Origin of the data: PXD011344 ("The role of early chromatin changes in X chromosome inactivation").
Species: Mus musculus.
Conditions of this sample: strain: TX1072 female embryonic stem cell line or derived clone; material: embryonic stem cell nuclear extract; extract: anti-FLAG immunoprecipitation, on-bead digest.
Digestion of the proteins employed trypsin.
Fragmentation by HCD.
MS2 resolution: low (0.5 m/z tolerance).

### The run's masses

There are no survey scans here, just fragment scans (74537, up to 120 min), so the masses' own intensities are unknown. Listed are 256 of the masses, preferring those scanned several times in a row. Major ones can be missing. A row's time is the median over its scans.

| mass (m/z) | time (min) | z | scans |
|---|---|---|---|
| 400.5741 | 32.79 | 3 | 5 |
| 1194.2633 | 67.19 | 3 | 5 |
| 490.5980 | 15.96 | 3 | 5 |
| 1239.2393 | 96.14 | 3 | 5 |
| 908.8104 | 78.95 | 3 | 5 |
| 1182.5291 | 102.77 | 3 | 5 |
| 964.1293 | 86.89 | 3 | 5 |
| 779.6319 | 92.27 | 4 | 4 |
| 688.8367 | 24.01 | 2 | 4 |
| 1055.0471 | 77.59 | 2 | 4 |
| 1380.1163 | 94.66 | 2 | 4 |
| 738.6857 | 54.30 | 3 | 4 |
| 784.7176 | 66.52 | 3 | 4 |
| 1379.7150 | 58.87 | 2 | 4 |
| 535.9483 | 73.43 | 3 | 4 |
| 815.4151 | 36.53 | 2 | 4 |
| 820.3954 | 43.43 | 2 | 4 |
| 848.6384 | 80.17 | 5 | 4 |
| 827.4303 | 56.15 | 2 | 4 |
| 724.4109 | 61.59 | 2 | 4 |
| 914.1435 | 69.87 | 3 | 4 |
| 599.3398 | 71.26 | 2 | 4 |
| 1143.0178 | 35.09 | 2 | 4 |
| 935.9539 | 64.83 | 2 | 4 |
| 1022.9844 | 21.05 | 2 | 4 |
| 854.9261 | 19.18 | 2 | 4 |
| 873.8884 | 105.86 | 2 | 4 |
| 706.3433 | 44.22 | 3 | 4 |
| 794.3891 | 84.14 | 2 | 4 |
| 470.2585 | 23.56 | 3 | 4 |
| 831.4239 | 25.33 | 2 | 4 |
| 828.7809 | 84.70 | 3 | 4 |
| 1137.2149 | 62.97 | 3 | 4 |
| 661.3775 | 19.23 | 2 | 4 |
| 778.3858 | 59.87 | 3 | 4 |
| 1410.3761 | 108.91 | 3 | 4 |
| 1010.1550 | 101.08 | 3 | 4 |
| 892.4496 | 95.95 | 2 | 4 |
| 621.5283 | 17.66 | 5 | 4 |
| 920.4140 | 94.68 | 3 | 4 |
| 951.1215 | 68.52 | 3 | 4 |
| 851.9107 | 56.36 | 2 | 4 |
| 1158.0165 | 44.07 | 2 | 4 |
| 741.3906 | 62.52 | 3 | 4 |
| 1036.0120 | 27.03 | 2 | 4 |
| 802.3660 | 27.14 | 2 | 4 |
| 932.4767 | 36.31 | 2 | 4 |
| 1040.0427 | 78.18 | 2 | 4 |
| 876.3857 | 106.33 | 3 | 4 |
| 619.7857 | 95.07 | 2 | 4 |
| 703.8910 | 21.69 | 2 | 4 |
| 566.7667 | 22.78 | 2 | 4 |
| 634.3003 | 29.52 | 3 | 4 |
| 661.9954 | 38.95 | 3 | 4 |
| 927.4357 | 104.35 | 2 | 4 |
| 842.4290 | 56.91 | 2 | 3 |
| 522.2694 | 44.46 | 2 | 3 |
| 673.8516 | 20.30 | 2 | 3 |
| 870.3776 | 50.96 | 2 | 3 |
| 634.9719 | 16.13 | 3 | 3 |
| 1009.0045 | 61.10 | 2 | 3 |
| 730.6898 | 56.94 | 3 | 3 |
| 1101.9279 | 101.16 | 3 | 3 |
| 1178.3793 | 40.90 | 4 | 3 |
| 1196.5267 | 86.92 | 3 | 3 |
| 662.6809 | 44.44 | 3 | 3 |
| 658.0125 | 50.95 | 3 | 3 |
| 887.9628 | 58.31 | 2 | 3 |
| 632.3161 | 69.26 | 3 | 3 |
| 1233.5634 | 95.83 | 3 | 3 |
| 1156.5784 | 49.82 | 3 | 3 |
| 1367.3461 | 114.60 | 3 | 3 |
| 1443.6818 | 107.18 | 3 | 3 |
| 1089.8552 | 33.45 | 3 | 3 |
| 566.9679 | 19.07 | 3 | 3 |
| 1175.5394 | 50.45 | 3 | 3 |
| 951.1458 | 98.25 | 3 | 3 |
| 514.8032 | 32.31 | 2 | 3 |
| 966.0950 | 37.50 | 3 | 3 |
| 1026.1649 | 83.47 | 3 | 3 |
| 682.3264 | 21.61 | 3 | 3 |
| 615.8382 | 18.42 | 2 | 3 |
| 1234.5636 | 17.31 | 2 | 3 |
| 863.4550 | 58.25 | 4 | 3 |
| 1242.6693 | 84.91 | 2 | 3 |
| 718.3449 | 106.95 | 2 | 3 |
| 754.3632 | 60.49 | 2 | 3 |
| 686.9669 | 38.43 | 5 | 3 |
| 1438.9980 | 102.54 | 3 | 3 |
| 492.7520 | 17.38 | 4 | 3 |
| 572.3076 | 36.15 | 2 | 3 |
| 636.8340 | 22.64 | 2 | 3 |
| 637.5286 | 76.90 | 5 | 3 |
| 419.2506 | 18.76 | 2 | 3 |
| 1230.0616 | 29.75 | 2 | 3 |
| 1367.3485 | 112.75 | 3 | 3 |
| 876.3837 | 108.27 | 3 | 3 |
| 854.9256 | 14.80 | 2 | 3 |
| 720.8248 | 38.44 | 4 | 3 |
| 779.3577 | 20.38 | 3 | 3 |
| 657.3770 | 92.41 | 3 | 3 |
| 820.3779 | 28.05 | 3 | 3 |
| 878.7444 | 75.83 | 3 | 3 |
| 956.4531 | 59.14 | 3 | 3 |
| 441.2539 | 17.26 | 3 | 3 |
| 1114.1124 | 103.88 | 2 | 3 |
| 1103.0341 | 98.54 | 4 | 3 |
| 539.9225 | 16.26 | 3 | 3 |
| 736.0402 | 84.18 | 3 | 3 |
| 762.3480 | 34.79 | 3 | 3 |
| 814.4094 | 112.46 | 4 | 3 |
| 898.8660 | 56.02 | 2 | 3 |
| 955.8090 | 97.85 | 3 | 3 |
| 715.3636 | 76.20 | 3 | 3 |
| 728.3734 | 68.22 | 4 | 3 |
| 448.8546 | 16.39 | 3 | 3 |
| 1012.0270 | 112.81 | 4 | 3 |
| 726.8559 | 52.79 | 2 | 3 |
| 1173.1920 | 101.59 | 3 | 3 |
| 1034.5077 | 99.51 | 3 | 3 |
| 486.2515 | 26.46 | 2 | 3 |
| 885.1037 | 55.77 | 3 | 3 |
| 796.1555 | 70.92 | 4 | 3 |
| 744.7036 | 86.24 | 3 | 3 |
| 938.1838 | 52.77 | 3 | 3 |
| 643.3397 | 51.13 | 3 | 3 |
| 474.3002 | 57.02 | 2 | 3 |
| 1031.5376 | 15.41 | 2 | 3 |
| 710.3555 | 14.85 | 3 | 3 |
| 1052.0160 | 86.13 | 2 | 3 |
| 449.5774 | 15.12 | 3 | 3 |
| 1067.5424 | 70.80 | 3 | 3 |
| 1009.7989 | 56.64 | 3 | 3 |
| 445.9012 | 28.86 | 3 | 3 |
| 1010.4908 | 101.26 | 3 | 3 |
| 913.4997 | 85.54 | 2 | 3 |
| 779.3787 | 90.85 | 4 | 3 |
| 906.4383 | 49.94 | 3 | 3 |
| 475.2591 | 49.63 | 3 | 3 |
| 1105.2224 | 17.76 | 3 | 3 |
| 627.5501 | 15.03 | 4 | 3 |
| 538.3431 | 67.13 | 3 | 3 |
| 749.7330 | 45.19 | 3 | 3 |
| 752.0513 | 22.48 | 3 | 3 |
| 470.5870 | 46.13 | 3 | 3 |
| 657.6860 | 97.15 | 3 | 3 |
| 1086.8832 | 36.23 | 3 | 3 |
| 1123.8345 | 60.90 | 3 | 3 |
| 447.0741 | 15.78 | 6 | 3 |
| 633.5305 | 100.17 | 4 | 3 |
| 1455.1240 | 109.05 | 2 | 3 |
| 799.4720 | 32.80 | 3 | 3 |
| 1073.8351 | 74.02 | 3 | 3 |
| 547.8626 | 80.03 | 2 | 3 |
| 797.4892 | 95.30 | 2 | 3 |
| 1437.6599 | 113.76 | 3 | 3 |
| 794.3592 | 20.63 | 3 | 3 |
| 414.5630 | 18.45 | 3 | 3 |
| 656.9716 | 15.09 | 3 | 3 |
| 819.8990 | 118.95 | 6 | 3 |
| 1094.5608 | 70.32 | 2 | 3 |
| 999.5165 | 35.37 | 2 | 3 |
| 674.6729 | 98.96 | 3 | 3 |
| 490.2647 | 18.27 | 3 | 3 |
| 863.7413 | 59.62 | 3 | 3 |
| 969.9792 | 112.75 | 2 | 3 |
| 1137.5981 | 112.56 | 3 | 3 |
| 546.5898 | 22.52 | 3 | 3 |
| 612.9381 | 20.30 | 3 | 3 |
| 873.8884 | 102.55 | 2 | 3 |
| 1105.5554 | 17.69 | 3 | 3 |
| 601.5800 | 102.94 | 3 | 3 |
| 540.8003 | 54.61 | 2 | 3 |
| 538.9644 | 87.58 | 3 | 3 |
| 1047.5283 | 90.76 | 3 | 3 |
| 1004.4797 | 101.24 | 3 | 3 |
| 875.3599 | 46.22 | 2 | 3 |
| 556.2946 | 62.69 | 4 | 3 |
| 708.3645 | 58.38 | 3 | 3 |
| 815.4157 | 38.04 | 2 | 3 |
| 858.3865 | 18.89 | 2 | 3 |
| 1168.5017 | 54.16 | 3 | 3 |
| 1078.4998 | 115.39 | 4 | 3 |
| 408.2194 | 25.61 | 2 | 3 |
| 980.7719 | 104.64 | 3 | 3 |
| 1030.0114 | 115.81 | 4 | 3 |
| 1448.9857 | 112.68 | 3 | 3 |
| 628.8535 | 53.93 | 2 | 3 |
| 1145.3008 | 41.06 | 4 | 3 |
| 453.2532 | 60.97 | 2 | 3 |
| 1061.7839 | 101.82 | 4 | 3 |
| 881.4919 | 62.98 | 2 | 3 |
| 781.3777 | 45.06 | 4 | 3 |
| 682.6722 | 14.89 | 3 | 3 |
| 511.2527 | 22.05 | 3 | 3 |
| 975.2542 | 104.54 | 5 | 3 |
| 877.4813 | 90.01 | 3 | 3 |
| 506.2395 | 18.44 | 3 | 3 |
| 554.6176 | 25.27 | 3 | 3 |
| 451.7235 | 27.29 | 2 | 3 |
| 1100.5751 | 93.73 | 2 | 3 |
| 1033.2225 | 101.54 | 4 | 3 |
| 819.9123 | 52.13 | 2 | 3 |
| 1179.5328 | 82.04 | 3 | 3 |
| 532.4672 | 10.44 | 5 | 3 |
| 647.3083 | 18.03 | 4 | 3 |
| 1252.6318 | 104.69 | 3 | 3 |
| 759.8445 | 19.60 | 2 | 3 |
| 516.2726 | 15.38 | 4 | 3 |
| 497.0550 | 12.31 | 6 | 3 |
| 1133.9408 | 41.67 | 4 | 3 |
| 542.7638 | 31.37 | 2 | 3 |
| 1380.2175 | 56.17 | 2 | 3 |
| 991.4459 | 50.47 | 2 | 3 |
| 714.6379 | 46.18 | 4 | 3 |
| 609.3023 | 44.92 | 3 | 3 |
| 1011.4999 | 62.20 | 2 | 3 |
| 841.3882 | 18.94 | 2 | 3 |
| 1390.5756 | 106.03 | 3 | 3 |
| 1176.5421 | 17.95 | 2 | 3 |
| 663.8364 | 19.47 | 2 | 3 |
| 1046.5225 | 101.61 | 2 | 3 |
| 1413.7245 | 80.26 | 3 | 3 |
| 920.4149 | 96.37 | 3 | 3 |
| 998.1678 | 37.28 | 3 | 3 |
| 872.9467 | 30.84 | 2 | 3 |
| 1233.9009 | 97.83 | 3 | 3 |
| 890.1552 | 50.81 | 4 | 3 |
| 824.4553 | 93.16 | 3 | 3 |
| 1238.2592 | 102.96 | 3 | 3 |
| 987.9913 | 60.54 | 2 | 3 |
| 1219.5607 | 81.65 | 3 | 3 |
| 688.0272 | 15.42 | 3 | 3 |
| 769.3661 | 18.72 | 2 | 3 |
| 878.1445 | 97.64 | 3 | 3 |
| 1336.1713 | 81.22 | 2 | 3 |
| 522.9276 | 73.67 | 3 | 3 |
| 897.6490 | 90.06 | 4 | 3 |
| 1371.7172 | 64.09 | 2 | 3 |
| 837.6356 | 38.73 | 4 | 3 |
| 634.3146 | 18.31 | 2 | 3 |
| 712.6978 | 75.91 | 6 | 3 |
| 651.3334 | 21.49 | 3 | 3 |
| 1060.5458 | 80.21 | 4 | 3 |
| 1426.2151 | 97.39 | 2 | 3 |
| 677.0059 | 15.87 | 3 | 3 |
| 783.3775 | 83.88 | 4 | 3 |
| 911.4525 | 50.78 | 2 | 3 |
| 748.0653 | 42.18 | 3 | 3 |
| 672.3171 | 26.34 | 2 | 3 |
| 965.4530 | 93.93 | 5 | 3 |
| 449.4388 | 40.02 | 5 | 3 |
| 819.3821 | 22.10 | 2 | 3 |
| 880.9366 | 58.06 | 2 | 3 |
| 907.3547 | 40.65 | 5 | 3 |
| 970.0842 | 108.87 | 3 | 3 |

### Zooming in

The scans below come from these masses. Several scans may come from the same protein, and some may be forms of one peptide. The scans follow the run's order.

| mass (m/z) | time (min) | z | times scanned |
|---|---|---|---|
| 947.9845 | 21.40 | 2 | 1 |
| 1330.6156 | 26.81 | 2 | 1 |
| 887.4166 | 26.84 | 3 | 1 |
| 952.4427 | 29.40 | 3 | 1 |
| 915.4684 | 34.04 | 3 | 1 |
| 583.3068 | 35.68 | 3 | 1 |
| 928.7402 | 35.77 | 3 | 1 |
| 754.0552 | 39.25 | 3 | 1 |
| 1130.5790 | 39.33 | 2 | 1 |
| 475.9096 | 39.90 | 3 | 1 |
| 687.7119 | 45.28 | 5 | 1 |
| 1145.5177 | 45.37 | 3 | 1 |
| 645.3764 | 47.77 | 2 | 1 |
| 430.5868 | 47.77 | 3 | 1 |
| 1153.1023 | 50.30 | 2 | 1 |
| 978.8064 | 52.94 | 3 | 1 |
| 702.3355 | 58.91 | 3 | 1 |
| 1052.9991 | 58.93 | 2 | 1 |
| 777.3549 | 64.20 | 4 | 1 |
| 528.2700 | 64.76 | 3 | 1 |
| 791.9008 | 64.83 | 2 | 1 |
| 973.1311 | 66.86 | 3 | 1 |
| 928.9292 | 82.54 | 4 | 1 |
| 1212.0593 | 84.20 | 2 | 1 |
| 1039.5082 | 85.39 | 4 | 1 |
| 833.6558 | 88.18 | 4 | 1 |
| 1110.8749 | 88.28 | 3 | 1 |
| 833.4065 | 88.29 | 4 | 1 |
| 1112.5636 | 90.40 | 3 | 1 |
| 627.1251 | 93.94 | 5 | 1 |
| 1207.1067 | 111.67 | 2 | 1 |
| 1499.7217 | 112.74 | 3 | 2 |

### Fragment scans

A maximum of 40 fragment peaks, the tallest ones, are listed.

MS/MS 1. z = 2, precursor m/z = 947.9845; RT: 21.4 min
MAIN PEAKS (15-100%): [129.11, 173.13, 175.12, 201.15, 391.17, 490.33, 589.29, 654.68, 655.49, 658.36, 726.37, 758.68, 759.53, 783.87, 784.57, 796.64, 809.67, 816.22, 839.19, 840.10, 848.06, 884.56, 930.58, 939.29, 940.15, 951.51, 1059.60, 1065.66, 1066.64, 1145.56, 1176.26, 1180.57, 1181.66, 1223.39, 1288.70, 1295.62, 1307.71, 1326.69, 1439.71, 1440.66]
Interpretation: SLQSALDDNPKHVVSER
Confidence in the match: almost certain, 99%
Alternatives: none close
From: Serine/threonine-protein kinase VRK3 (Vrk3, Q8K3G5)
Assignments: {"175.12": "y1+", "391.17": "y3+", "490.33": "y4+", "589.29": "y5+", "726.37": "y6+", "951.51": "y8+", "1065.66": "y9+", "1180.57": "y10+", "1295.62": "y11+", "783.87": "y14++", "848.06": "y15++", "201.15": "b2+", "796.64": "b15++", "1288.70": "b12-H2O+", "173.13": "a2+", "939.29": "p-H2O++", "1066.64": "y9+ isotope", "1181.66": "y10+ isotope"}

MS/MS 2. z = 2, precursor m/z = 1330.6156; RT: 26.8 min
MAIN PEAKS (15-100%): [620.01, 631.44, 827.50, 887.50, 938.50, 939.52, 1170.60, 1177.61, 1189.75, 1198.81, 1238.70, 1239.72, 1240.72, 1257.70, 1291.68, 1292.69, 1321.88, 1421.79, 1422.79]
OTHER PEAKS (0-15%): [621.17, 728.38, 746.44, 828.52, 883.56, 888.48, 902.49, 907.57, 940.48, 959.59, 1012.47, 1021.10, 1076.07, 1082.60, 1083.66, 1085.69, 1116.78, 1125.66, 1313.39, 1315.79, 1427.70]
Interpretation: YTPEEEQDLEKQGTEHDGQSLVK
Confidence in the match: highly likely, 90%
Alternatives: none close
From: Protein ITPRID2 (Itprid2, Q922B9)
Assignments: {"631.44": "y6+", "746.44": "y7+", "883.56": "y8+", "1012.47": "y9+", "1170.60": "y11+", "1021.10": "y18++", "1085.69": "y19++", "1198.81": "y21++", "620.01": "b5+", "1257.70": "b22++", "728.38": "y7-H2O+", "1321.88": "p-H2O++", "621.17": "b5+ isotope"}

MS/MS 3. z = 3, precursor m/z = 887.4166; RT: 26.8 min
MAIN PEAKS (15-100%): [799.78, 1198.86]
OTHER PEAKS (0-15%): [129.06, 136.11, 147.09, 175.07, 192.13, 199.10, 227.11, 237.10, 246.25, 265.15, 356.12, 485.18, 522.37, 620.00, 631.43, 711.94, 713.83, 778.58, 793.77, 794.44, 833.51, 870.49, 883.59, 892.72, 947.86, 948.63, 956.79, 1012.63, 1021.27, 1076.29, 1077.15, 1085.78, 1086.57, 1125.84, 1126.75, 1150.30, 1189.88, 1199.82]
Same neutral mass as scan 2, at another charge and at about the same time. The peaks in common include that scan's y6+, y9+, y18++, y19++ and y21++.
Interpretation: YTPEEEQDLEKQGTEHDGQSLVK
Confidence in the match: almost certain, 99%
Alternatives: none close
From: Protein ITPRID2 (Itprid2, Q922B9)
Assignments: {"147.09": "y1+", "246.25": "y2+", "631.43": "y6+", "1012.63": "y9+", "713.83": "y13++", "778.58": "y14++", "892.72": "y16++", "956.79": "y17++", "1021.27": "y18++", "1085.78": "y19++", "1150.30": "y20++", "1198.86": "y21++", "799.78": "y21+++", "265.15": "b2+", "793.77": "y21-H2O+++", "237.10": "a2+"}

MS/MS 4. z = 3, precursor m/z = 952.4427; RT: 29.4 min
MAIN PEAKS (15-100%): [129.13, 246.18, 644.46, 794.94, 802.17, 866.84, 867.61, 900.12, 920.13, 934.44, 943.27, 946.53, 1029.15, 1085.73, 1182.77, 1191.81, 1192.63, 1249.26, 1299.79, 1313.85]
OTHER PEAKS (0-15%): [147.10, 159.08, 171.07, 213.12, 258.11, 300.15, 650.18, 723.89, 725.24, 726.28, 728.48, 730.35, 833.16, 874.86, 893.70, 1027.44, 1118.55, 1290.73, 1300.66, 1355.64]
Interpretation: SAVTDPDLGHDGRVSSHCELESSSELK
Confidence in the match: highly likely, 90%
Alternatives: none close
From: Protein ITPRID2 (Itprid2, Q922B9)
Assignments: {"147.10": "y1+", "650.18": "y6+", "874.86": "y16++", "1029.15": "y19++", "1085.73": "y20++", "1191.81": "y22++", "794.94": "y22+++", "1249.26": "y23++", "833.16": "y23+++", "1299.79": "y24++", "900.12": "y25+++", "159.08": "b2+", "258.11": "b3+", "129.13": "y1-H2O+", "1182.77": "y22-H2O++", "866.84": "b17++ or y24+++", "946.53": "p-H2O+++"}

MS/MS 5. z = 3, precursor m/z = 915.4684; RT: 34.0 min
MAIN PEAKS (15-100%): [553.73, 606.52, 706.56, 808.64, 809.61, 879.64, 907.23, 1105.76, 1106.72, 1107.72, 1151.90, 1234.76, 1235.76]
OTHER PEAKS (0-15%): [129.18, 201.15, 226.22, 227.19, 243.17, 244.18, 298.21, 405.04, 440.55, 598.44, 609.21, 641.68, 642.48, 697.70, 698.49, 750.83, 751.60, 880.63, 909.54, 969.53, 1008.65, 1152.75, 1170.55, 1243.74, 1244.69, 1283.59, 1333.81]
Interpretation: AENKPGDENANAAEVEPEAPLVVRPK
Confidence in the match: highly likely, 90%
Alternatives: none close
From: G-protein coupled receptor-associated sorting protein 1 (Gprasp1, Q5U4C1)
Assignments: {"244.18": "y2+", "598.44": "y5+", "808.64": "y7+", "405.04": "y7++", "879.64": "y8+", "440.55": "y8++", "1105.76": "y10+", "553.73": "y10++", "1234.76": "y11+", "1333.81": "y12+", "1151.90": "y22++", "201.15": "b2+", "606.52": "b12++", "641.68": "b13++", "706.56": "b14++", "129.18": "y1-H2O+", "226.22": "y2-H2O+", "227.19": "y2-NH3+", "298.21": "b3-NH3+", "909.54": "p-H2O+++", "809.61": "y7+ isotope", "880.63": "y8+ isotope", "1106.72": "y10+ isotope", "1235.76": "y11+ isotope"}

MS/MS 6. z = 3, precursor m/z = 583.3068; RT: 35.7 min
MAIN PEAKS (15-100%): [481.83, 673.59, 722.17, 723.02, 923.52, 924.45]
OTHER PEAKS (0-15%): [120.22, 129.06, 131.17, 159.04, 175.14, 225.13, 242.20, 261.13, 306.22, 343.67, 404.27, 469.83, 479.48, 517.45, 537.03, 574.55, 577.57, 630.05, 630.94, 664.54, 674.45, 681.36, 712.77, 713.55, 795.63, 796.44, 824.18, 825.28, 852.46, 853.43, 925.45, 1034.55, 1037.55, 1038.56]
Interpretation: TGFPSSVDRVNTALQR
Confidence in the match: almost certain, 99%
Alternatives: none close
From: Protein ITPRID2 (Itprid2, Q922B9)
Assignments: {"175.14": "y1+", "479.48": "y8++", "537.03": "y9++", "630.05": "y11++", "673.59": "y12++", "722.17": "y13++", "481.83": "y13+++", "795.63": "y14++", "824.18": "y15++", "159.04": "b2+", "306.22": "b3+", "131.17": "a2+", "120.22": "immonium F"}

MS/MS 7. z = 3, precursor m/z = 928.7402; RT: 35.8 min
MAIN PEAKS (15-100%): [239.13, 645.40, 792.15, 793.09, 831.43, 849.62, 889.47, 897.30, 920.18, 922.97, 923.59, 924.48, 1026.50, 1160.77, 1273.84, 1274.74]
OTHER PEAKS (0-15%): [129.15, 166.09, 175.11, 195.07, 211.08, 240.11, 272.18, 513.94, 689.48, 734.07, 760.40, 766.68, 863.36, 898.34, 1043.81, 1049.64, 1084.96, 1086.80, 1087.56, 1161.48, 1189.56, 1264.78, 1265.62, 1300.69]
Interpretation: HTPEFSGGSVFGDNYYHEDGGMKPR
Confidence in the match: almost certain, 99%
Alternatives: none close
From: Coiled-coil domain-containing protein 50 (Ccdc50, Q810U5)
Assignments: {"175.11": "y1+", "272.18": "y2+", "645.40": "y6+", "760.40": "y7+", "889.47": "y8+", "1026.50": "y9+", "513.94": "y9++", "1189.56": "y10+", "734.07": "y12++", "1043.81": "y19++", "1086.80": "y20++", "1160.77": "y21++", "1273.84": "y23++", "849.62": "y23+++", "239.13": "b2+", "1264.78": "y23-H2O++", "211.08": "a2+", "922.97": "p-H2O+++"}

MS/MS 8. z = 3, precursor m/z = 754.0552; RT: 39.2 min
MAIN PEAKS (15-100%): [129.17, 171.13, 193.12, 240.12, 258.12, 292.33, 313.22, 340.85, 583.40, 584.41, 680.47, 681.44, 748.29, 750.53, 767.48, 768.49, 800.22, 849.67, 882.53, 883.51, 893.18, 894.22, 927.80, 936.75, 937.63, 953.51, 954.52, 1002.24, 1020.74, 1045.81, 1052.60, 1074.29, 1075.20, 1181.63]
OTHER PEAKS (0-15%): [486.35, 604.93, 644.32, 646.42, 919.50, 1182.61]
Interpretation: IGSMSSVTSTKEVADSPPPLTR
Confidence in the match: almost certain, 99%
Alternatives: none close
From: Protein ITPRID2 (Itprid2, Q922B9)
Assignments: {"486.35": "y4+", "583.40": "y5+", "292.33": "y5++", "680.47": "y6+", "340.85": "y6++", "767.48": "y7+", "882.53": "y8+", "953.51": "y9+", "1052.60": "y10+", "1181.63": "y11+", "800.22": "y15++", "849.67": "y16++", "893.18": "y17++", "1002.24": "y19++", "1045.81": "y20++", "1074.29": "y21++", "171.13": "b2+", "258.12": "b3+", "604.93": "b12++", "750.53": "y7-NH3+", "240.12": "b3-H2O+", "644.32": "b7-H2O+", "936.75": "y18++ or b19++", "748.29": "p-H2O+++", "584.41": "y5+ isotope", "681.44": "y6+ isotope", "768.49": "y7+ isotope", "883.51": "y8+ isotope", "954.52": "y9+ isotope", "1182.61": "y11+ isotope"}

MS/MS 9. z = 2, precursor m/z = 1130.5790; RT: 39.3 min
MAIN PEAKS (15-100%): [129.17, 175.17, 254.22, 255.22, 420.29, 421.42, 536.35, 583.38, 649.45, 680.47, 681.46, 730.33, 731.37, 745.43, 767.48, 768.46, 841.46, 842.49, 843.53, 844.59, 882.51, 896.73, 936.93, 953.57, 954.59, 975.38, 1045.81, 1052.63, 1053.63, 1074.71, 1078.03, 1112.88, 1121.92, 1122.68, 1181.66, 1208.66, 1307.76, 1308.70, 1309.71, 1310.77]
Same neutral mass as scan 8, at another charge and at about the same time. Shared peaks include that scan's y5+, y6+, y7+, y8+, y9+, y10+, y11+ and y20++.
Interpretation: IGSMSSVTSTKEVADSPPPLTR
Confidence in the match: almost certain, 99%
Alternatives: none close
From: Protein ITPRID2 (Itprid2, Q922B9)
Assignments: {"175.17": "y1+", "583.38": "y5+", "680.47": "y6+", "767.48": "y7+", "882.51": "y8+", "953.57": "y9+", "1052.63": "y10+", "1181.66": "y11+", "1309.71": "y12+", "1045.81": "y20++", "1208.66": "b12+", "1307.76": "b13+", "745.43": "b8-H2O+", "936.93": "y18++ or b19++", "1121.92": "p-H2O++", "681.46": "y6+ isotope", "768.46": "y7+ isotope", "954.59": "y9+ isotope", "1053.63": "y10+ isotope", "1308.70": "b13+ isotope", "1310.77": "y12+ isotope"}

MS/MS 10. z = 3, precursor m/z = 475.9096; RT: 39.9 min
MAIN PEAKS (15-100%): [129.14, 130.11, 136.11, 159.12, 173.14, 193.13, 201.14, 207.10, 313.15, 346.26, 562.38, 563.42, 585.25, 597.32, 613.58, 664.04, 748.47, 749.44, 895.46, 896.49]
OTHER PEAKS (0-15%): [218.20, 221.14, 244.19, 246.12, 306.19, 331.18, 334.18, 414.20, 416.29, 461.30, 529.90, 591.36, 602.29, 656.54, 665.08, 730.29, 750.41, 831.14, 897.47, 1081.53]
Interpretation: VTGSWFWTDKAK
Confidence in the match: almost certain, 99%
Alternatives: none close
From: G-protein coupled receptor-associated sorting protein 1 (Gprasp1, Q5U4C1)
Assignments: {"218.20": "y2+", "346.26": "y3+", "461.30": "y4+", "562.38": "y5+", "748.47": "y6+", "895.46": "y7+", "1081.53": "y8+", "585.25": "y9++", "613.58": "y10++", "664.04": "y11++", "201.14": "b2+", "129.14": "y1-H2O+", "173.14": "a2+", "159.12": "immonium W", "563.42": "y5+ isotope", "749.44": "y6+ isotope", "896.49": "y7+ isotope"}

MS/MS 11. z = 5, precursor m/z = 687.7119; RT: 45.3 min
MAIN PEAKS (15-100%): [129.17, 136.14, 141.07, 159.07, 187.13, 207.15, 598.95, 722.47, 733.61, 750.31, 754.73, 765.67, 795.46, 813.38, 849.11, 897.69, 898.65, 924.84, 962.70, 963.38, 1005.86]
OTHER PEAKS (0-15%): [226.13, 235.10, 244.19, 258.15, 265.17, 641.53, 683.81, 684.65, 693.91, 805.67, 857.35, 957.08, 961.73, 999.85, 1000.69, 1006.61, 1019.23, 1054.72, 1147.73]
Interpretation: GEAYENSDFKWADKPSGSPSFWNRDEASTR
Confidence in the match: almost certain, 99%
Alternatives: none close
From: G-protein coupled receptor-associated sorting protein 1 (Gprasp1, Q5U4C1)
Assignments: {"733.61": "y12++", "805.67": "y14++", "849.11": "y15++", "897.69": "y16++", "598.95": "y16+++", "961.73": "y17++", "1019.23": "y18++", "1054.72": "y19++", "1147.73": "y20++", "765.67": "y20+++", "857.35": "y22+++", "924.84": "y24+++", "962.70": "y25+++", "1005.86": "y26+++", "187.13": "b2+", "258.15": "b3+", "641.53": "y10++ or y17+++", "136.14": "immonium Y", "159.07": "immonium W"}

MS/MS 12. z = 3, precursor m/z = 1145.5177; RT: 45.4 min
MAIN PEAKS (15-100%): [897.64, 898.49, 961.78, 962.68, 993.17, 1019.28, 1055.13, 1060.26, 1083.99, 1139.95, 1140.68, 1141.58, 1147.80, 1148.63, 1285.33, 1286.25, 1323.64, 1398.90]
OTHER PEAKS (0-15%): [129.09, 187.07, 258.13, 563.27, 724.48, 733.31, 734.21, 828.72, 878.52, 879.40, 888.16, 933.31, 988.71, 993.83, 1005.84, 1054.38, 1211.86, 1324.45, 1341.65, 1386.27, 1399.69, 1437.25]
Same neutral mass as scan 11, in a different charge state and at about the same time. Recurring here: that scan's b2+, b3+, y16++, y17++, y18++, y20++ and y26+++.
Interpretation: GEAYENSDFKWADKPSGSPSFWNRDEASTR
Confidence in the match: highly likely, 90%
Alternatives: none close
From: G-protein coupled receptor-associated sorting protein 1 (Gprasp1, Q5U4C1)
Assignments: {"563.27": "y5+", "897.64": "y16++", "961.78": "y17++", "1019.28": "y18++", "1147.80": "y20++", "1211.86": "y21++", "1285.33": "y22++", "1386.27": "y24++", "1005.84": "y26+++", "1060.26": "y27+++", "1083.99": "y28+++", "187.07": "b2+", "258.13": "b3+", "724.48": "y12-H2O++", "734.21": "b7-NH3+", "1139.95": "p-H2O+++"}

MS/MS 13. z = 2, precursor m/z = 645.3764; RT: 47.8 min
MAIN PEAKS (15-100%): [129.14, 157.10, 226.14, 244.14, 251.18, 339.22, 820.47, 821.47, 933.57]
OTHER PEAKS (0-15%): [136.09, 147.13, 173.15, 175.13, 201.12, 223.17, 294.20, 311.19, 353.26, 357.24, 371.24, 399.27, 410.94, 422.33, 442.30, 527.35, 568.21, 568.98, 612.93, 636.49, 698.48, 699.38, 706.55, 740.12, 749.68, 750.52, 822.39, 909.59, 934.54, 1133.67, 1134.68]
Interpretation: GVSLLPSDVKFK
Confidence in the match: almost certain, 99%
Alternatives: none close
From: Putative helicase MOV-10 (Mov10, P23249)
Assignments: {"147.13": "y1+", "294.20": "y2+", "422.33": "y3+", "820.47": "y7+", "410.94": "y7++", "933.57": "y8+", "1133.67": "y10+", "157.10": "b2+", "244.14": "b3+", "357.24": "b4+", "706.55": "y6-NH3+", "353.26": "y6-H2O++", "226.14": "b3-H2O+", "339.22": "b4-H2O+", "442.30": "a5+", "129.14": "a2+ or y1-H2O+", "821.47": "y7+ isotope", "934.54": "y8+ isotope", "1134.68": "y10+ isotope"}

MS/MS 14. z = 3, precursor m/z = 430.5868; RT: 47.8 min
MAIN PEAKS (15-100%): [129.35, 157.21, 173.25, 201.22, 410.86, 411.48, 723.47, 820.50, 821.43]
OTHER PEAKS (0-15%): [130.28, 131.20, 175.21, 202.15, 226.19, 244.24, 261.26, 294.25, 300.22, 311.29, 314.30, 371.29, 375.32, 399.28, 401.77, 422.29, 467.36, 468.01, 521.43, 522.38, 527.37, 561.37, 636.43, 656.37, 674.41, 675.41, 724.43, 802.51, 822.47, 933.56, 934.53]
The same neutral mass as scan 13, at another charge and at about the same time. Shared peaks include scan 13's b2+, b3+, y2+, y3+, y7+, y7++ and y8+.
Interpretation: GVSLLPSDVKFK
Confidence in the match: almost certain, 99%
Alternatives: none close
From: Putative helicase MOV-10 (Mov10, P23249)
Assignments: {"294.25": "y2+", "422.29": "y3+", "521.43": "y4+", "261.26": "y4++", "723.47": "y6+", "820.50": "y7+", "410.86": "y7++", "933.56": "y8+", "467.36": "y8++", "157.21": "b2+", "244.24": "b3+", "802.51": "y7-H2O+", "401.77": "y7-H2O++", "226.19": "b3-H2O+", "522.38": "y4+ isotope", "724.43": "y6+ isotope", "821.43": "y7+ isotope", "934.53": "y8+ isotope"}

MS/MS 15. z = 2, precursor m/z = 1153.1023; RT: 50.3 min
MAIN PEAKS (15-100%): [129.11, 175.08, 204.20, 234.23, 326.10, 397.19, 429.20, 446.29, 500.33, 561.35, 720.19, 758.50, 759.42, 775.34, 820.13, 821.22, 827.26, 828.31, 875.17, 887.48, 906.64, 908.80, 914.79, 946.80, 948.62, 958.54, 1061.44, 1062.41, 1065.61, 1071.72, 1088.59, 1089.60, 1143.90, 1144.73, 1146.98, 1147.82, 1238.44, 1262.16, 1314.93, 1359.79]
Interpretation: TRVTTSLQALATGTELTDQNGK
Confidence in the match: highly likely, 90%
Alternatives: none close
From: Serine/threonine-protein kinase VRK3 (Vrk3, Q8K3G5)
Assignments: {"204.20": "y2+", "446.29": "y4+", "561.35": "y5+", "775.34": "y7+", "1062.41": "y10+", "759.42": "b7+", "887.48": "b8+", "958.54": "b9+", "1071.72": "b10+", "129.11": "y1-H2O+", "429.20": "y4-NH3+", "758.50": "y7-NH3+", "1143.90": "p-H2O++"}

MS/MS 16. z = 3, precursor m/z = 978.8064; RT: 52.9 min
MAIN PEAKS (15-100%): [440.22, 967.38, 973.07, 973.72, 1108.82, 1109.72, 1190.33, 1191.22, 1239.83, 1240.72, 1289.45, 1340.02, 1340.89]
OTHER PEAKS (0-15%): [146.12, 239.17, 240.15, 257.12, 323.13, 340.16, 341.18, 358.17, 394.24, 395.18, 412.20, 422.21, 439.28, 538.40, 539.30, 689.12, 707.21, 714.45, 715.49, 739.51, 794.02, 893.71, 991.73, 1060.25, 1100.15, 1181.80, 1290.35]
Interpretation: QQTVVYPHMTEEDRYEVDQLQGLR
Confidence in the match: highly likely, 90%
Alternatives: none close
From: Protein ITPRID2 (Itprid2, Q922B9)
Assignments: {"714.45": "y6+", "689.12": "y11++", "991.73": "y16++", "1060.25": "y17++", "707.21": "y17+++", "1108.82": "y18++", "739.51": "y18+++", "1190.33": "y19++", "794.02": "y19+++", "1239.83": "y20++", "1289.45": "y21++", "1340.02": "y22++", "893.71": "y22+++", "257.12": "b2+", "358.17": "b3+", "239.17": "b2-H2O+", "240.15": "b2-NH3+", "340.16": "b3-H2O+", "341.18": "b3-NH3+", "439.28": "b4-H2O+", "440.22": "b4-NH3+", "538.40": "b5-H2O+", "539.30": "b5-NH3+", "973.07": "p-H2O+++", "715.49": "y6+ isotope"}

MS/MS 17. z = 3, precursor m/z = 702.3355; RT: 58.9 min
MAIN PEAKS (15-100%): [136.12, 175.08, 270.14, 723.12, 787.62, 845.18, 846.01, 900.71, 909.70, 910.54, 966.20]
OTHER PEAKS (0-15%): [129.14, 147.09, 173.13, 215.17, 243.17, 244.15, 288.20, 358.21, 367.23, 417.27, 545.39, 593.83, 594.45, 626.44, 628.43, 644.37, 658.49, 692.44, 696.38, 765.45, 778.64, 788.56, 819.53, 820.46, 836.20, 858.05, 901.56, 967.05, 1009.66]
Interpretation: SSLEDEEEPIRSPWFGAR
Confidence in the match: almost certain, 99%
Alternatives: none close
From: G-protein coupled receptor-associated sorting protein 1 (Gprasp1, Q5U4C1)
Assignments: {"367.23": "y6++", "820.46": "y7+", "545.39": "y9++", "593.83": "y10++", "658.49": "y11++", "723.12": "y12++", "787.62": "y13++", "845.18": "y14++", "909.70": "y15++", "1009.66": "y17++", "288.20": "b3+", "417.27": "b4+", "778.64": "y13-H2O++", "900.71": "y15-H2O++", "270.14": "b3-H2O+", "819.53": "b14-H2O++", "147.09": "a2+", "175.08": "y1+ or b2+", "966.20": "y16++ or b17++", "696.38": "p-H2O+++"}

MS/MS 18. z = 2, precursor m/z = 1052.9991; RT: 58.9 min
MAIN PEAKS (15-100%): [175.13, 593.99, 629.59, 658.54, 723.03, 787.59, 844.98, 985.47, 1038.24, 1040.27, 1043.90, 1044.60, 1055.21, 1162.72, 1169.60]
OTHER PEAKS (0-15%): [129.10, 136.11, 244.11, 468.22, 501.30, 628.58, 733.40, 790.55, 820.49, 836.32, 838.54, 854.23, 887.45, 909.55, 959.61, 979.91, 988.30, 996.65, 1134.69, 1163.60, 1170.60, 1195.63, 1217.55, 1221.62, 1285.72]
Same neutral mass as scan 17, in a different charge state and at about the same time. The peaks in common include scan 17's y7+, y10++, y11++, y12++, y13++, y14++ and y15++.
Interpretation: SSLEDEEEPIRSPWFGAR
Confidence in the match: almost certain, 99%
Alternatives: none close
From: G-protein coupled receptor-associated sorting protein 1 (Gprasp1, Q5U4C1)
Assignments: {"733.40": "y6+", "820.49": "y7+", "593.99": "y10++", "658.54": "y11++", "723.03": "y12++", "787.59": "y13++", "844.98": "y14++", "909.55": "y15++", "790.55": "b7+", "1285.72": "b11+", "959.61": "y8-NH3+", "1169.60": "y10-NH3+", "175.13": "b2+ or y1+", "1043.90": "p-H2O++", "1170.60": "y10-NH3+ isotope"}

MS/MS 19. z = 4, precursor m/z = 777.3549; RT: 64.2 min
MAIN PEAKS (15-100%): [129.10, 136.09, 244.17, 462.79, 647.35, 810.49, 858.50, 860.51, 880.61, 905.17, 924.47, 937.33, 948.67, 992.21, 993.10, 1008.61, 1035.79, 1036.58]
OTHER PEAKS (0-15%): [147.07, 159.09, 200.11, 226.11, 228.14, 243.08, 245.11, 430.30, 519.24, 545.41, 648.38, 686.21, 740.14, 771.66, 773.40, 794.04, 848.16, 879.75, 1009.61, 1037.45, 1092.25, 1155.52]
Interpretation: NKQEFYNISSSDSEDESGKTPWFWPK
Confidence in the match: almost certain, 99%
Alternatives: none close
From: G-protein coupled receptor-associated sorting protein 1 (Gprasp1, Q5U4C1)
Assignments: {"147.07": "y1+", "244.17": "y2+", "430.30": "y3+", "860.51": "y6+", "545.41": "y8++", "905.17": "y15++", "948.67": "y16++", "992.21": "y17++", "1035.79": "y18++", "1092.25": "y19++", "243.08": "b2+", "647.35": "b5+", "810.49": "b6+", "924.47": "b7+", "462.79": "b7++", "519.24": "b8++", "937.33": "b16++", "129.10": "y1-H2O+", "226.11": "b2-NH3+ or y2-H2O+", "136.09": "immonium Y", "159.09": "immonium W"}

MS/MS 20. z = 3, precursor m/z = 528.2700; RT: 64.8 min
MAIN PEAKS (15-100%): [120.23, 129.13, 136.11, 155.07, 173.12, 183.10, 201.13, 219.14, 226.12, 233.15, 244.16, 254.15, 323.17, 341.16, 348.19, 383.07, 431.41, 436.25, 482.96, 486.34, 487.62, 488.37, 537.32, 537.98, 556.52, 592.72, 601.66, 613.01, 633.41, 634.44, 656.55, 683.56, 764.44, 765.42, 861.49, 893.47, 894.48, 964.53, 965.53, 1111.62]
Interpretation: EAASLFAEMFGGKPK
Confidence in the match: almost certain, 99%
Alternatives: none close
From: G-protein coupled receptor-associated sorting protein 1 (Gprasp1, Q5U4C1)
Assignments: {"244.16": "y2+", "486.34": "y5+", "633.41": "y6+", "764.44": "y7+", "383.07": "y7++", "893.47": "y8+", "964.53": "y9+", "482.96": "y9++", "1111.62": "y10+", "556.52": "y10++", "613.01": "y11++", "656.55": "y12++", "201.13": "b2+", "129.13": "y1-H2O+", "226.12": "y2-H2O+", "183.10": "b2-H2O+", "254.15": "b3-H2O+", "341.16": "b4-H2O+", "173.12": "a2+", "120.23": "immonium F", "634.44": "y6+ isotope", "765.42": "y7+ isotope", "894.48": "y8+ isotope", "965.53": "y9+ isotope"}

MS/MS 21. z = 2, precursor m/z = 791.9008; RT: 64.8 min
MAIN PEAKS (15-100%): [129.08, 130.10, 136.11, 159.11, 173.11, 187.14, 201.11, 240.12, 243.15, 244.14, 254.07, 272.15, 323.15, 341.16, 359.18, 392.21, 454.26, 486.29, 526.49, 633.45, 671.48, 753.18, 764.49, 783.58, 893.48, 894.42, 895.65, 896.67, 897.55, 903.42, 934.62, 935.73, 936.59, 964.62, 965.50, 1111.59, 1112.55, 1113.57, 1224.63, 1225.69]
Same neutral mass as scan 20, in a different charge state and at about the same time. The peaks in common include that scan's b2+, y5+, y6+, y7+, y8+, y9+ and y10+.
Interpretation: EAASLFAEMFGGKPK
Confidence in the match: almost certain, 99%
Alternatives: none close
From: G-protein coupled receptor-associated sorting protein 1 (Gprasp1, Q5U4C1)
Assignments: {"486.29": "y5+", "633.45": "y6+", "764.49": "y7+", "893.48": "y8+", "964.62": "y9+", "1111.59": "y10+", "1224.63": "y11+", "201.11": "b2+", "272.15": "b3+", "359.18": "b4+", "129.08": "y1-H2O+", "254.07": "b3-H2O+", "341.16": "b4-H2O+", "454.26": "b5-H2O+", "173.11": "a2+", "244.14": "y2+ or a3+", "894.42": "y8+ isotope", "965.50": "y9+ isotope", "1112.55": "y10+ isotope", "1225.69": "y11+ isotope"}

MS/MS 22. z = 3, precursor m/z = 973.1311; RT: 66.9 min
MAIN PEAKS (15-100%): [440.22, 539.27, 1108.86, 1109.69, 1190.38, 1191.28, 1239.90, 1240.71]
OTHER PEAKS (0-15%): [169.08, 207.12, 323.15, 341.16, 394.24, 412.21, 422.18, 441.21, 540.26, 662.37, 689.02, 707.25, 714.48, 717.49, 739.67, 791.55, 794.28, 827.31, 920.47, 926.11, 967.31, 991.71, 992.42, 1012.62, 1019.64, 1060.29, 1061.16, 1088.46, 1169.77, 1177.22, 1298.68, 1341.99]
Against scan 16, this peptide measures about 17.03 Da lighter. The peaks in common include that scan's y11++, y16++, y17++, y17+++, y18++, y18+++, y19++ and y20++. Shifted by that mass: that scan's b3+ to 341.16.
Interpretation: (pyro)-QQTVVYPHMTEEDRYEVDQLQGLR
Confidence in the match: highly likely, 90%
Alternatives: none close
From: Protein ITPRID2 (Itprid2, Q922B9)
Assignments: {"714.48": "y6+", "689.02": "y11++", "926.11": "y15++", "991.71": "y16++", "1060.29": "y17++", "707.25": "y17+++", "1108.86": "y18++", "739.67": "y18+++", "1190.38": "y19++", "1239.90": "y20++", "341.16": "b3+", "440.22": "b4+", "539.27": "b5+", "323.15": "b3-H2O+", "422.18": "b4-H2O+", "412.21": "a4+", "967.31": "p-H2O+++", "441.21": "b4+ isotope", "540.26": "b5+ isotope"}

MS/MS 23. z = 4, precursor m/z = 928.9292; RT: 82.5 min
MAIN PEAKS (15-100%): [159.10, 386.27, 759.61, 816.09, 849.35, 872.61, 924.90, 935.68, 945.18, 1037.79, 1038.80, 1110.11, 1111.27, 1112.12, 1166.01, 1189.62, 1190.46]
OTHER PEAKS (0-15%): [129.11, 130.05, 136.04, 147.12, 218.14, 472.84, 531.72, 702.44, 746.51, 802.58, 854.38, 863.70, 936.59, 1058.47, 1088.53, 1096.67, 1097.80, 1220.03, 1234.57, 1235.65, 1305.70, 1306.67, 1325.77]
Interpretation: REEFRPEAEEEDIIGSWFWAGDEDRFEPAAK with an M+1 precursor
Confidence in the match: less likely, 35%
Alternatives: other (more likely than not, 65%)
From: G-protein coupled receptor-associated sorting protein 1 (Gprasp1, Q5U4C1), if the peptide is right
Assignments: {"147.12": "y1+", "218.14": "y2+", "386.27": "y4+", "531.72": "y9++", "1234.57": "y11+", "1305.70": "y12+", "746.51": "y13++", "1220.03": "y21++", "472.84": "b7++", "759.61": "b12++", "816.09": "b13++", "872.61": "b14++", "1037.79": "b17++", "1325.77": "b22++", "1166.01": "b29+++", "935.68": "b16-H2O++", "129.11": "a1+ or y1-H2O+", "159.10": "immonium W", "1235.65": "y11+ isotope", "1306.67": "y12+ isotope"}

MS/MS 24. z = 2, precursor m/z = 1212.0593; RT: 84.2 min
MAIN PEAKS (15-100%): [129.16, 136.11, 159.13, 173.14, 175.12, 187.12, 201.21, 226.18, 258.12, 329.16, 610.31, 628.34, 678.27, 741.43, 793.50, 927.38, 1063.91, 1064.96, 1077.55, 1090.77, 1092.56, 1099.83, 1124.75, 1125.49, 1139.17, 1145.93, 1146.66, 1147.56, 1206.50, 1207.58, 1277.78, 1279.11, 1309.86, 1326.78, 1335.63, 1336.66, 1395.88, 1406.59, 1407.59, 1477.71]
Interpretation: TITGSWLWAAEEGNIDDETGEK with an M+1 precursor
Confidence in the match: highly likely, 90%
Alternatives: none close
From: G-protein coupled receptor-associated sorting protein 1 (Gprasp1, Q5U4C1)
Assignments: {"678.27": "y6+", "793.50": "y7+", "1077.55": "y10+", "1206.50": "y11+", "1335.63": "y12+", "1406.59": "y13+", "1477.71": "y14+", "129.16": "y1-H2O+", "628.34": "b6-H2O+", "741.43": "b7-H2O+", "187.12": "a2+", "159.13": "immonium W", "1207.58": "y11+ isotope", "1336.66": "y12+ isotope"}

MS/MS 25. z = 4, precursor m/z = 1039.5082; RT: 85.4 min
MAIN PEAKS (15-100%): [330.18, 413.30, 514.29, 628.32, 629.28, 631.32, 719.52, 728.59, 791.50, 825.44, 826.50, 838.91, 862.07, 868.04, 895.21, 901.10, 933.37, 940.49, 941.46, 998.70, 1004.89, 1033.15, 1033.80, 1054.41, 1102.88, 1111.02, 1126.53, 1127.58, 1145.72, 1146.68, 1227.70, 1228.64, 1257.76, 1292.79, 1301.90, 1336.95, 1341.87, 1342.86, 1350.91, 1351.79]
Interpretation: LLLHLEELQMEHDIRHYDLDSVPMTWDPVDQNPR
Confidence in the match: highly likely, 90%
Alternatives: none close
From: Putative helicase MOV-10 (Mov10, P23249)
Assignments: {"514.29": "y4+", "629.28": "y5+", "825.44": "y7+", "413.30": "y7++", "940.49": "y8+", "1126.53": "y9+", "1227.70": "y10+", "719.52": "b6+", "1257.76": "b20++", "838.91": "b20+++", "868.04": "b21+++", "1350.91": "b22++", "901.10": "b22+++", "933.37": "b23+++", "1111.02": "b27+++", "1341.87": "b22-H2O++", "728.59": "y6+ or y12++", "826.50": "y7+ isotope", "941.46": "y8+ isotope", "1127.58": "y9+ isotope", "1228.64": "y10+ isotope"}

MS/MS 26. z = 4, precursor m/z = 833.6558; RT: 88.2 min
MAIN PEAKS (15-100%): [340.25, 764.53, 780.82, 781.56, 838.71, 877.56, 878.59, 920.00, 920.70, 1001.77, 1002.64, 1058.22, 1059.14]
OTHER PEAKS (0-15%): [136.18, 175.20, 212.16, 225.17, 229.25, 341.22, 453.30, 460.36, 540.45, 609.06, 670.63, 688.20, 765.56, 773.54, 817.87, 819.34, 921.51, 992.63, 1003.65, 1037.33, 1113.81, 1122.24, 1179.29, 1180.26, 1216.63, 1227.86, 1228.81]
Interpretation: SHPTILDIPNQLYYDGELQACADVVDRER with an M+1 precursor
Confidence in the match: about even, 55%
Alternatives: SHPTILDIPNQLYYDGELQ(deam)ACADVVDRER (less likely, 20%); other (less likely, 25%)
From: Putative helicase MOV-10 (Mov10, P23249), if the peptide is right
Assignments (best match): {"175.20": "y1+", "460.36": "y3+", "773.54": "y6+", "688.20": "y12++", "838.71": "y15++", "920.00": "y16++", "1001.77": "y17++", "1058.22": "y18++", "1122.24": "y19++", "1179.29": "y20++", "1227.86": "y21++", "225.17": "b2+", "212.16": "b4++", "764.53": "b7+", "877.56": "b8+", "1216.63": "b11+", "609.06": "b11++", "992.63": "y17-H2O++", "780.82": "y14++ or y20-H2O+++", "136.18": "immonium Y", "765.56": "b7+ isotope", "878.59": "b8+ isotope"}

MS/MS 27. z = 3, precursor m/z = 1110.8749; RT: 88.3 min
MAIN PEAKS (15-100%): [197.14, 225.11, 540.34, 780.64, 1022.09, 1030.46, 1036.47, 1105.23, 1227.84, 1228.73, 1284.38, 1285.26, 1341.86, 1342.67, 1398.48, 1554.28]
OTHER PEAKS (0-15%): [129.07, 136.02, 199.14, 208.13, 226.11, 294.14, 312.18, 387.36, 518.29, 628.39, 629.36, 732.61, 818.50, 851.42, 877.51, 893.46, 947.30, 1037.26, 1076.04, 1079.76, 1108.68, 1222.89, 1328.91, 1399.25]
Interpretation: SHPTILDIPNQLYYDGELQACADVVDRER
Confidence in the match: highly likely, 90%
Alternatives: none close
From: Putative helicase MOV-10 (Mov10, P23249)
Assignments: {"387.36": "y6++", "1227.84": "y21++", "1284.38": "y22++", "1341.86": "y23++", "1398.48": "y24++", "1036.47": "y27+++", "225.11": "b2+", "877.51": "b8+", "1328.91": "b24++", "518.29": "b5-H2O+", "197.14": "a2+", "294.14": "a3+", "780.64": "y14++ or y20-H2O+++", "1105.23": "p-H2O+++", "136.02": "immonium Y"}

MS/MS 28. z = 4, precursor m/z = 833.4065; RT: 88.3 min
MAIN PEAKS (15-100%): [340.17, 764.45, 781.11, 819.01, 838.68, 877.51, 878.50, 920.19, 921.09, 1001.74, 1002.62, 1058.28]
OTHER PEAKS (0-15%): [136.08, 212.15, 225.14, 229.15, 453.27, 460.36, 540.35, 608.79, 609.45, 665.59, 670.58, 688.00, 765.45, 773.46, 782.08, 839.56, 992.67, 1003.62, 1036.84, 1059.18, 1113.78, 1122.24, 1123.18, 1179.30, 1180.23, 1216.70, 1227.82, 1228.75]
Same neutral mass as scan 27, in a different charge state and at about the same time. Recurring here: that scan's b2+, b8+ and y21++.
Interpretation: SHPTILDIPNQLYYDGELQACADVVDRER
Confidence in the match: almost certain, 99%
Alternatives: none close
From: Putative helicase MOV-10 (Mov10, P23249)
Assignments: {"460.36": "y3+", "773.46": "y6+", "688.00": "y12++", "781.11": "y14++", "838.68": "y15++", "920.19": "y16++", "1001.74": "y17++", "1058.28": "y18++", "1122.24": "y19++", "1179.30": "y20++", "1227.82": "y21++", "819.01": "y21+++", "225.14": "b2+", "212.15": "b4++", "764.45": "b7+", "877.51": "b8+", "1216.70": "b11+", "608.79": "b11++", "665.59": "b12++", "992.67": "y17-H2O++", "136.08": "immonium Y", "765.45": "b7+ isotope", "878.50": "b8+ isotope"}

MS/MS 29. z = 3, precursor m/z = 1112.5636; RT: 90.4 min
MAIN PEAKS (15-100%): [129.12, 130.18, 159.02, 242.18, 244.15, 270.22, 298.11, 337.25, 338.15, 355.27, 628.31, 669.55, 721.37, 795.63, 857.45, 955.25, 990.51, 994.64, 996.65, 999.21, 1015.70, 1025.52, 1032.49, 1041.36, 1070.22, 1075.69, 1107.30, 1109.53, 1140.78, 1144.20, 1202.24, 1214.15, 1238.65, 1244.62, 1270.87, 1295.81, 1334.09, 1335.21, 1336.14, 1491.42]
Interpretation: IKLPTLEDNAFNSWFWKENEESIVEAPK with an M+1 precursor
Confidence in the match: about even, 50%
Alternatives: IKLPTLEDN(deam)AFNSWFWKENEESIVEAPK (less likely, 5%); other (about even, 45%)
From: G-protein coupled receptor-associated sorting protein 1 (Gprasp1, Q5U4C1), if the peptide is right
Assignments (best match): {"244.15": "y2+", "1244.62": "y11+", "1270.87": "y21++", "1335.21": "y22++", "242.18": "b2+", "355.27": "b3+", "795.63": "b7+", "129.12": "y1-H2O+", "298.11": "y3-NH3+", "337.25": "b3-H2O+", "338.15": "b3-NH3+", "996.65": "a9+", "159.02": "immonium W"}

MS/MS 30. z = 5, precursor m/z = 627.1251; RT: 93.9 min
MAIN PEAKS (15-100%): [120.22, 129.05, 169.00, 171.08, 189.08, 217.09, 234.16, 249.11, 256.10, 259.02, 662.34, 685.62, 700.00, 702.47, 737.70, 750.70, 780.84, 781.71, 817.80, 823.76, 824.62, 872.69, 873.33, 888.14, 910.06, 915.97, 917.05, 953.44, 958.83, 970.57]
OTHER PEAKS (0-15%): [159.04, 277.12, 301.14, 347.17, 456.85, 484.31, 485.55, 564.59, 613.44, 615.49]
Interpretation: IGSEEFEELLLLMDRNRDPFIHEISK with an M+1 precursor
Confidence in the match: almost certain, 98%
Alternatives: none close
From: G-protein coupled receptor-associated sorting protein 1 (Gprasp1, Q5U4C1)
Assignments: {"234.16": "y2+", "347.17": "y3+", "613.44": "y5+", "873.33": "y7+", "970.57": "y8+", "662.34": "y16+++", "700.00": "y17+++", "737.70": "y18+++", "780.84": "y19+++", "823.76": "y20+++", "872.69": "y21+++", "915.97": "y22+++", "958.83": "y23+++", "171.08": "b2+", "129.05": "y1-H2O+", "217.09": "y2-NH3+", "953.44": "y8-NH3+", "120.22": "immonium F"}

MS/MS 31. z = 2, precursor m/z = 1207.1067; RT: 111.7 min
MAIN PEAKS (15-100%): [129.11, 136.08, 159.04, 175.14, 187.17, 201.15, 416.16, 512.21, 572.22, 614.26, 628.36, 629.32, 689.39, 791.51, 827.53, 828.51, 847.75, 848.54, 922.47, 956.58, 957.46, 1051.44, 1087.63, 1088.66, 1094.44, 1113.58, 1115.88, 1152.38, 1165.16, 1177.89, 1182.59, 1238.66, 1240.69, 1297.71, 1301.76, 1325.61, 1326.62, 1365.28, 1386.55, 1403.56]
Interpretation: SVDNLSCPSPLNVMEPVTELIR
Confidence in the match: highly likely, 90%
Alternatives: none close
From: Protein ITPRID2 (Itprid2, Q922B9)
Assignments: {"175.14": "y1+", "827.53": "y7+", "956.58": "y8+", "1087.63": "y9+", "187.17": "b2+", "416.16": "b4+", "1113.58": "b11+", "1326.62": "b13+", "159.04": "a2+", "828.51": "y7+ isotope"}

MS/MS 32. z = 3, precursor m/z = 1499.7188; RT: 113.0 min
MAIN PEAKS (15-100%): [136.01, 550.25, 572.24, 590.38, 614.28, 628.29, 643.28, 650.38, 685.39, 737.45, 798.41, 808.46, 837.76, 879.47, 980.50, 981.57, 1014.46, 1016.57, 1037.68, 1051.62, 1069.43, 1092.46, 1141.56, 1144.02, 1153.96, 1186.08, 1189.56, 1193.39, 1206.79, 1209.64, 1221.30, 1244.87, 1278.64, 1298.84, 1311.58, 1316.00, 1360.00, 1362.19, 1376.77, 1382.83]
Interpretation: ISIKTTFVEEEPIVGDWFWSEEEASVDSETCHTSRPRAK with an M+1 precursor
Confidence in the match: about even, 40%
Alternatives: other (about even, 60%)
From: G-protein coupled receptor-associated sorting protein 1 (Gprasp1, Q5U4C1), if the peptide is right
Assignments: {"1376.77": "b23++"}

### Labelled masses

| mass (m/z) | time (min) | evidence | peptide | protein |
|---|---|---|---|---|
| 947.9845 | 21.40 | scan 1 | SLQSALDDNPKHVVSER | Vrk3 |
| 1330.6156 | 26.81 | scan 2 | YTPEEEQDLEKQGTEHDGQSLVK | Itprid2 |
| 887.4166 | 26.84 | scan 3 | YTPEEEQDLEKQGTEHDGQSLVK | Itprid2 |
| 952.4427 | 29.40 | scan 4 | SAVTDPDLGHDGRVSSHCELESSSELK | Itprid2 |
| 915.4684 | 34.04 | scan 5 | AENKPGDENANAAEVEPEAPLVVRPK | Gprasp1 |
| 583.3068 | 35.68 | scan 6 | TGFPSSVDRVNTALQR | Itprid2 |
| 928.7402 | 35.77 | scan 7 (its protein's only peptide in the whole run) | HTPEFSGGSVFGDNYYHEDGGMKPR | Ccdc50 (rests on one peptide) |
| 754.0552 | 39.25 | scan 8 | IGSMSSVTSTKEVADSPPPLTR | Itprid2 |
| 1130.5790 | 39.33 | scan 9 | IGSMSSVTSTKEVADSPPPLTR | Itprid2 |
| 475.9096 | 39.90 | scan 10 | VTGSWFWTDKAK | Gprasp1 |
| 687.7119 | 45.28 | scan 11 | GEAYENSDFKWADKPSGSPSFWNRDEASTR | Gprasp1 |
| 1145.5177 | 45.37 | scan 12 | GEAYENSDFKWADKPSGSPSFWNRDEASTR | Gprasp1 |
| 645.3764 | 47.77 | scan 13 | GVSLLPSDVKFK | Mov10 |
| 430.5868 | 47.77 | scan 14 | GVSLLPSDVKFK | Mov10 |
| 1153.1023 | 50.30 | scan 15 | TRVTTSLQALATGTELTDQNGK | Vrk3 |
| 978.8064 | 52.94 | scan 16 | QQTVVYPHMTEEDRYEVDQLQGLR | Itprid2 |
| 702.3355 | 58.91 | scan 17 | SSLEDEEEPIRSPWFGAR | Gprasp1 |
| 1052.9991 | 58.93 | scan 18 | SSLEDEEEPIRSPWFGAR | Gprasp1 |
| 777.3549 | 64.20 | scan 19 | NKQEFYNISSSDSEDESGKTPWFWPK | Gprasp1 |
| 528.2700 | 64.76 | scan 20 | EAASLFAEMFGGKPK | Gprasp1 |
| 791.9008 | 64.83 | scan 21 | EAASLFAEMFGGKPK | Gprasp1 |
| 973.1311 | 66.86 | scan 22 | (pyro)-QQTVVYPHMTEEDRYEVDQLQGLR | Itprid2 |
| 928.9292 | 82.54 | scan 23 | REEFRPEAEEEDIIGSWFWAGDEDRFEPAAK with an M+1 precursor (only a guess) | Gprasp1, if the peptide is right |
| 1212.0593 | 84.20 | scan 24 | TITGSWLWAAEEGNIDDETGEK with an M+1 precursor | Gprasp1 |
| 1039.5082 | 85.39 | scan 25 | LLLHLEELQMEHDIRHYDLDSVPMTWDPVDQNPR | Mov10 |
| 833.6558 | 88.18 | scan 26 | SHPTILDIPNQLYYDGELQACADVVDRER with an M+1 precursor (uncertain) | Mov10, if the peptide is right |
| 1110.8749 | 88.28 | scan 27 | SHPTILDIPNQLYYDGELQACADVVDRER | Mov10 |
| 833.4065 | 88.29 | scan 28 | SHPTILDIPNQLYYDGELQACADVVDRER | Mov10 |
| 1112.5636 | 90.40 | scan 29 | IKLPTLEDNAFNSWFWKENEESIVEAPK with an M+1 precursor (uncertain) | Gprasp1, if the peptide is right |
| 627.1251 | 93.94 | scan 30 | IGSEEFEELLLLMDRNRDPFIHEISK with an M+1 precursor | Gprasp1 |
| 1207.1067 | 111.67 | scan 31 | SVDNLSCPSPLNVMEPVTELIR | Itprid2 |
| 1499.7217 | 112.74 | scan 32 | ISIKTTFVEEEPIVGDWFWSEEEASVDSETCHTSRPRAK with an M+1 precursor (only a guess) | Gprasp1, if the peptide is right |

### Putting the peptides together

- Scans 1 and 15: 2 peptides of Serine/threonine-protein kinase VRK3 (Vrk3, Q8K3G5). These scans cover residues 122-143 and 244-260 of its 453 residues.
- Scans 2, 3, 4, 6, 8, 9, 16, 22 and 31: 6 peptides of Protein ITPRID2 (Itprid2, Q922B9). These scans cover residues 266-287, 409-435, 681-696, 774-796, 981-1004 and 1051-1072 of its 1252 residues.
- Scans 5, 10, 11, 12, 17, 18, 19, 20, 21, 24 and 30: 8 peptides of G-protein coupled receptor-associated sorting protein 1 (Gprasp1, Q5U4C1). These scans cover residues 14-39, 181-210, 239-264, 628-645, 713-734, 839-850, 1033-1047 and 1101-1126 of its 1347 residues. Scans 23, 29 and 32 may belong here too.
- Scans 13, 14, 25, 27 and 28: 3 peptides of Putative helicase MOV-10 (Mov10, P23249). These scans cover residues 343-376, 481-492 and 735-763 of its 1004 residues. Scan 26 may belong here too.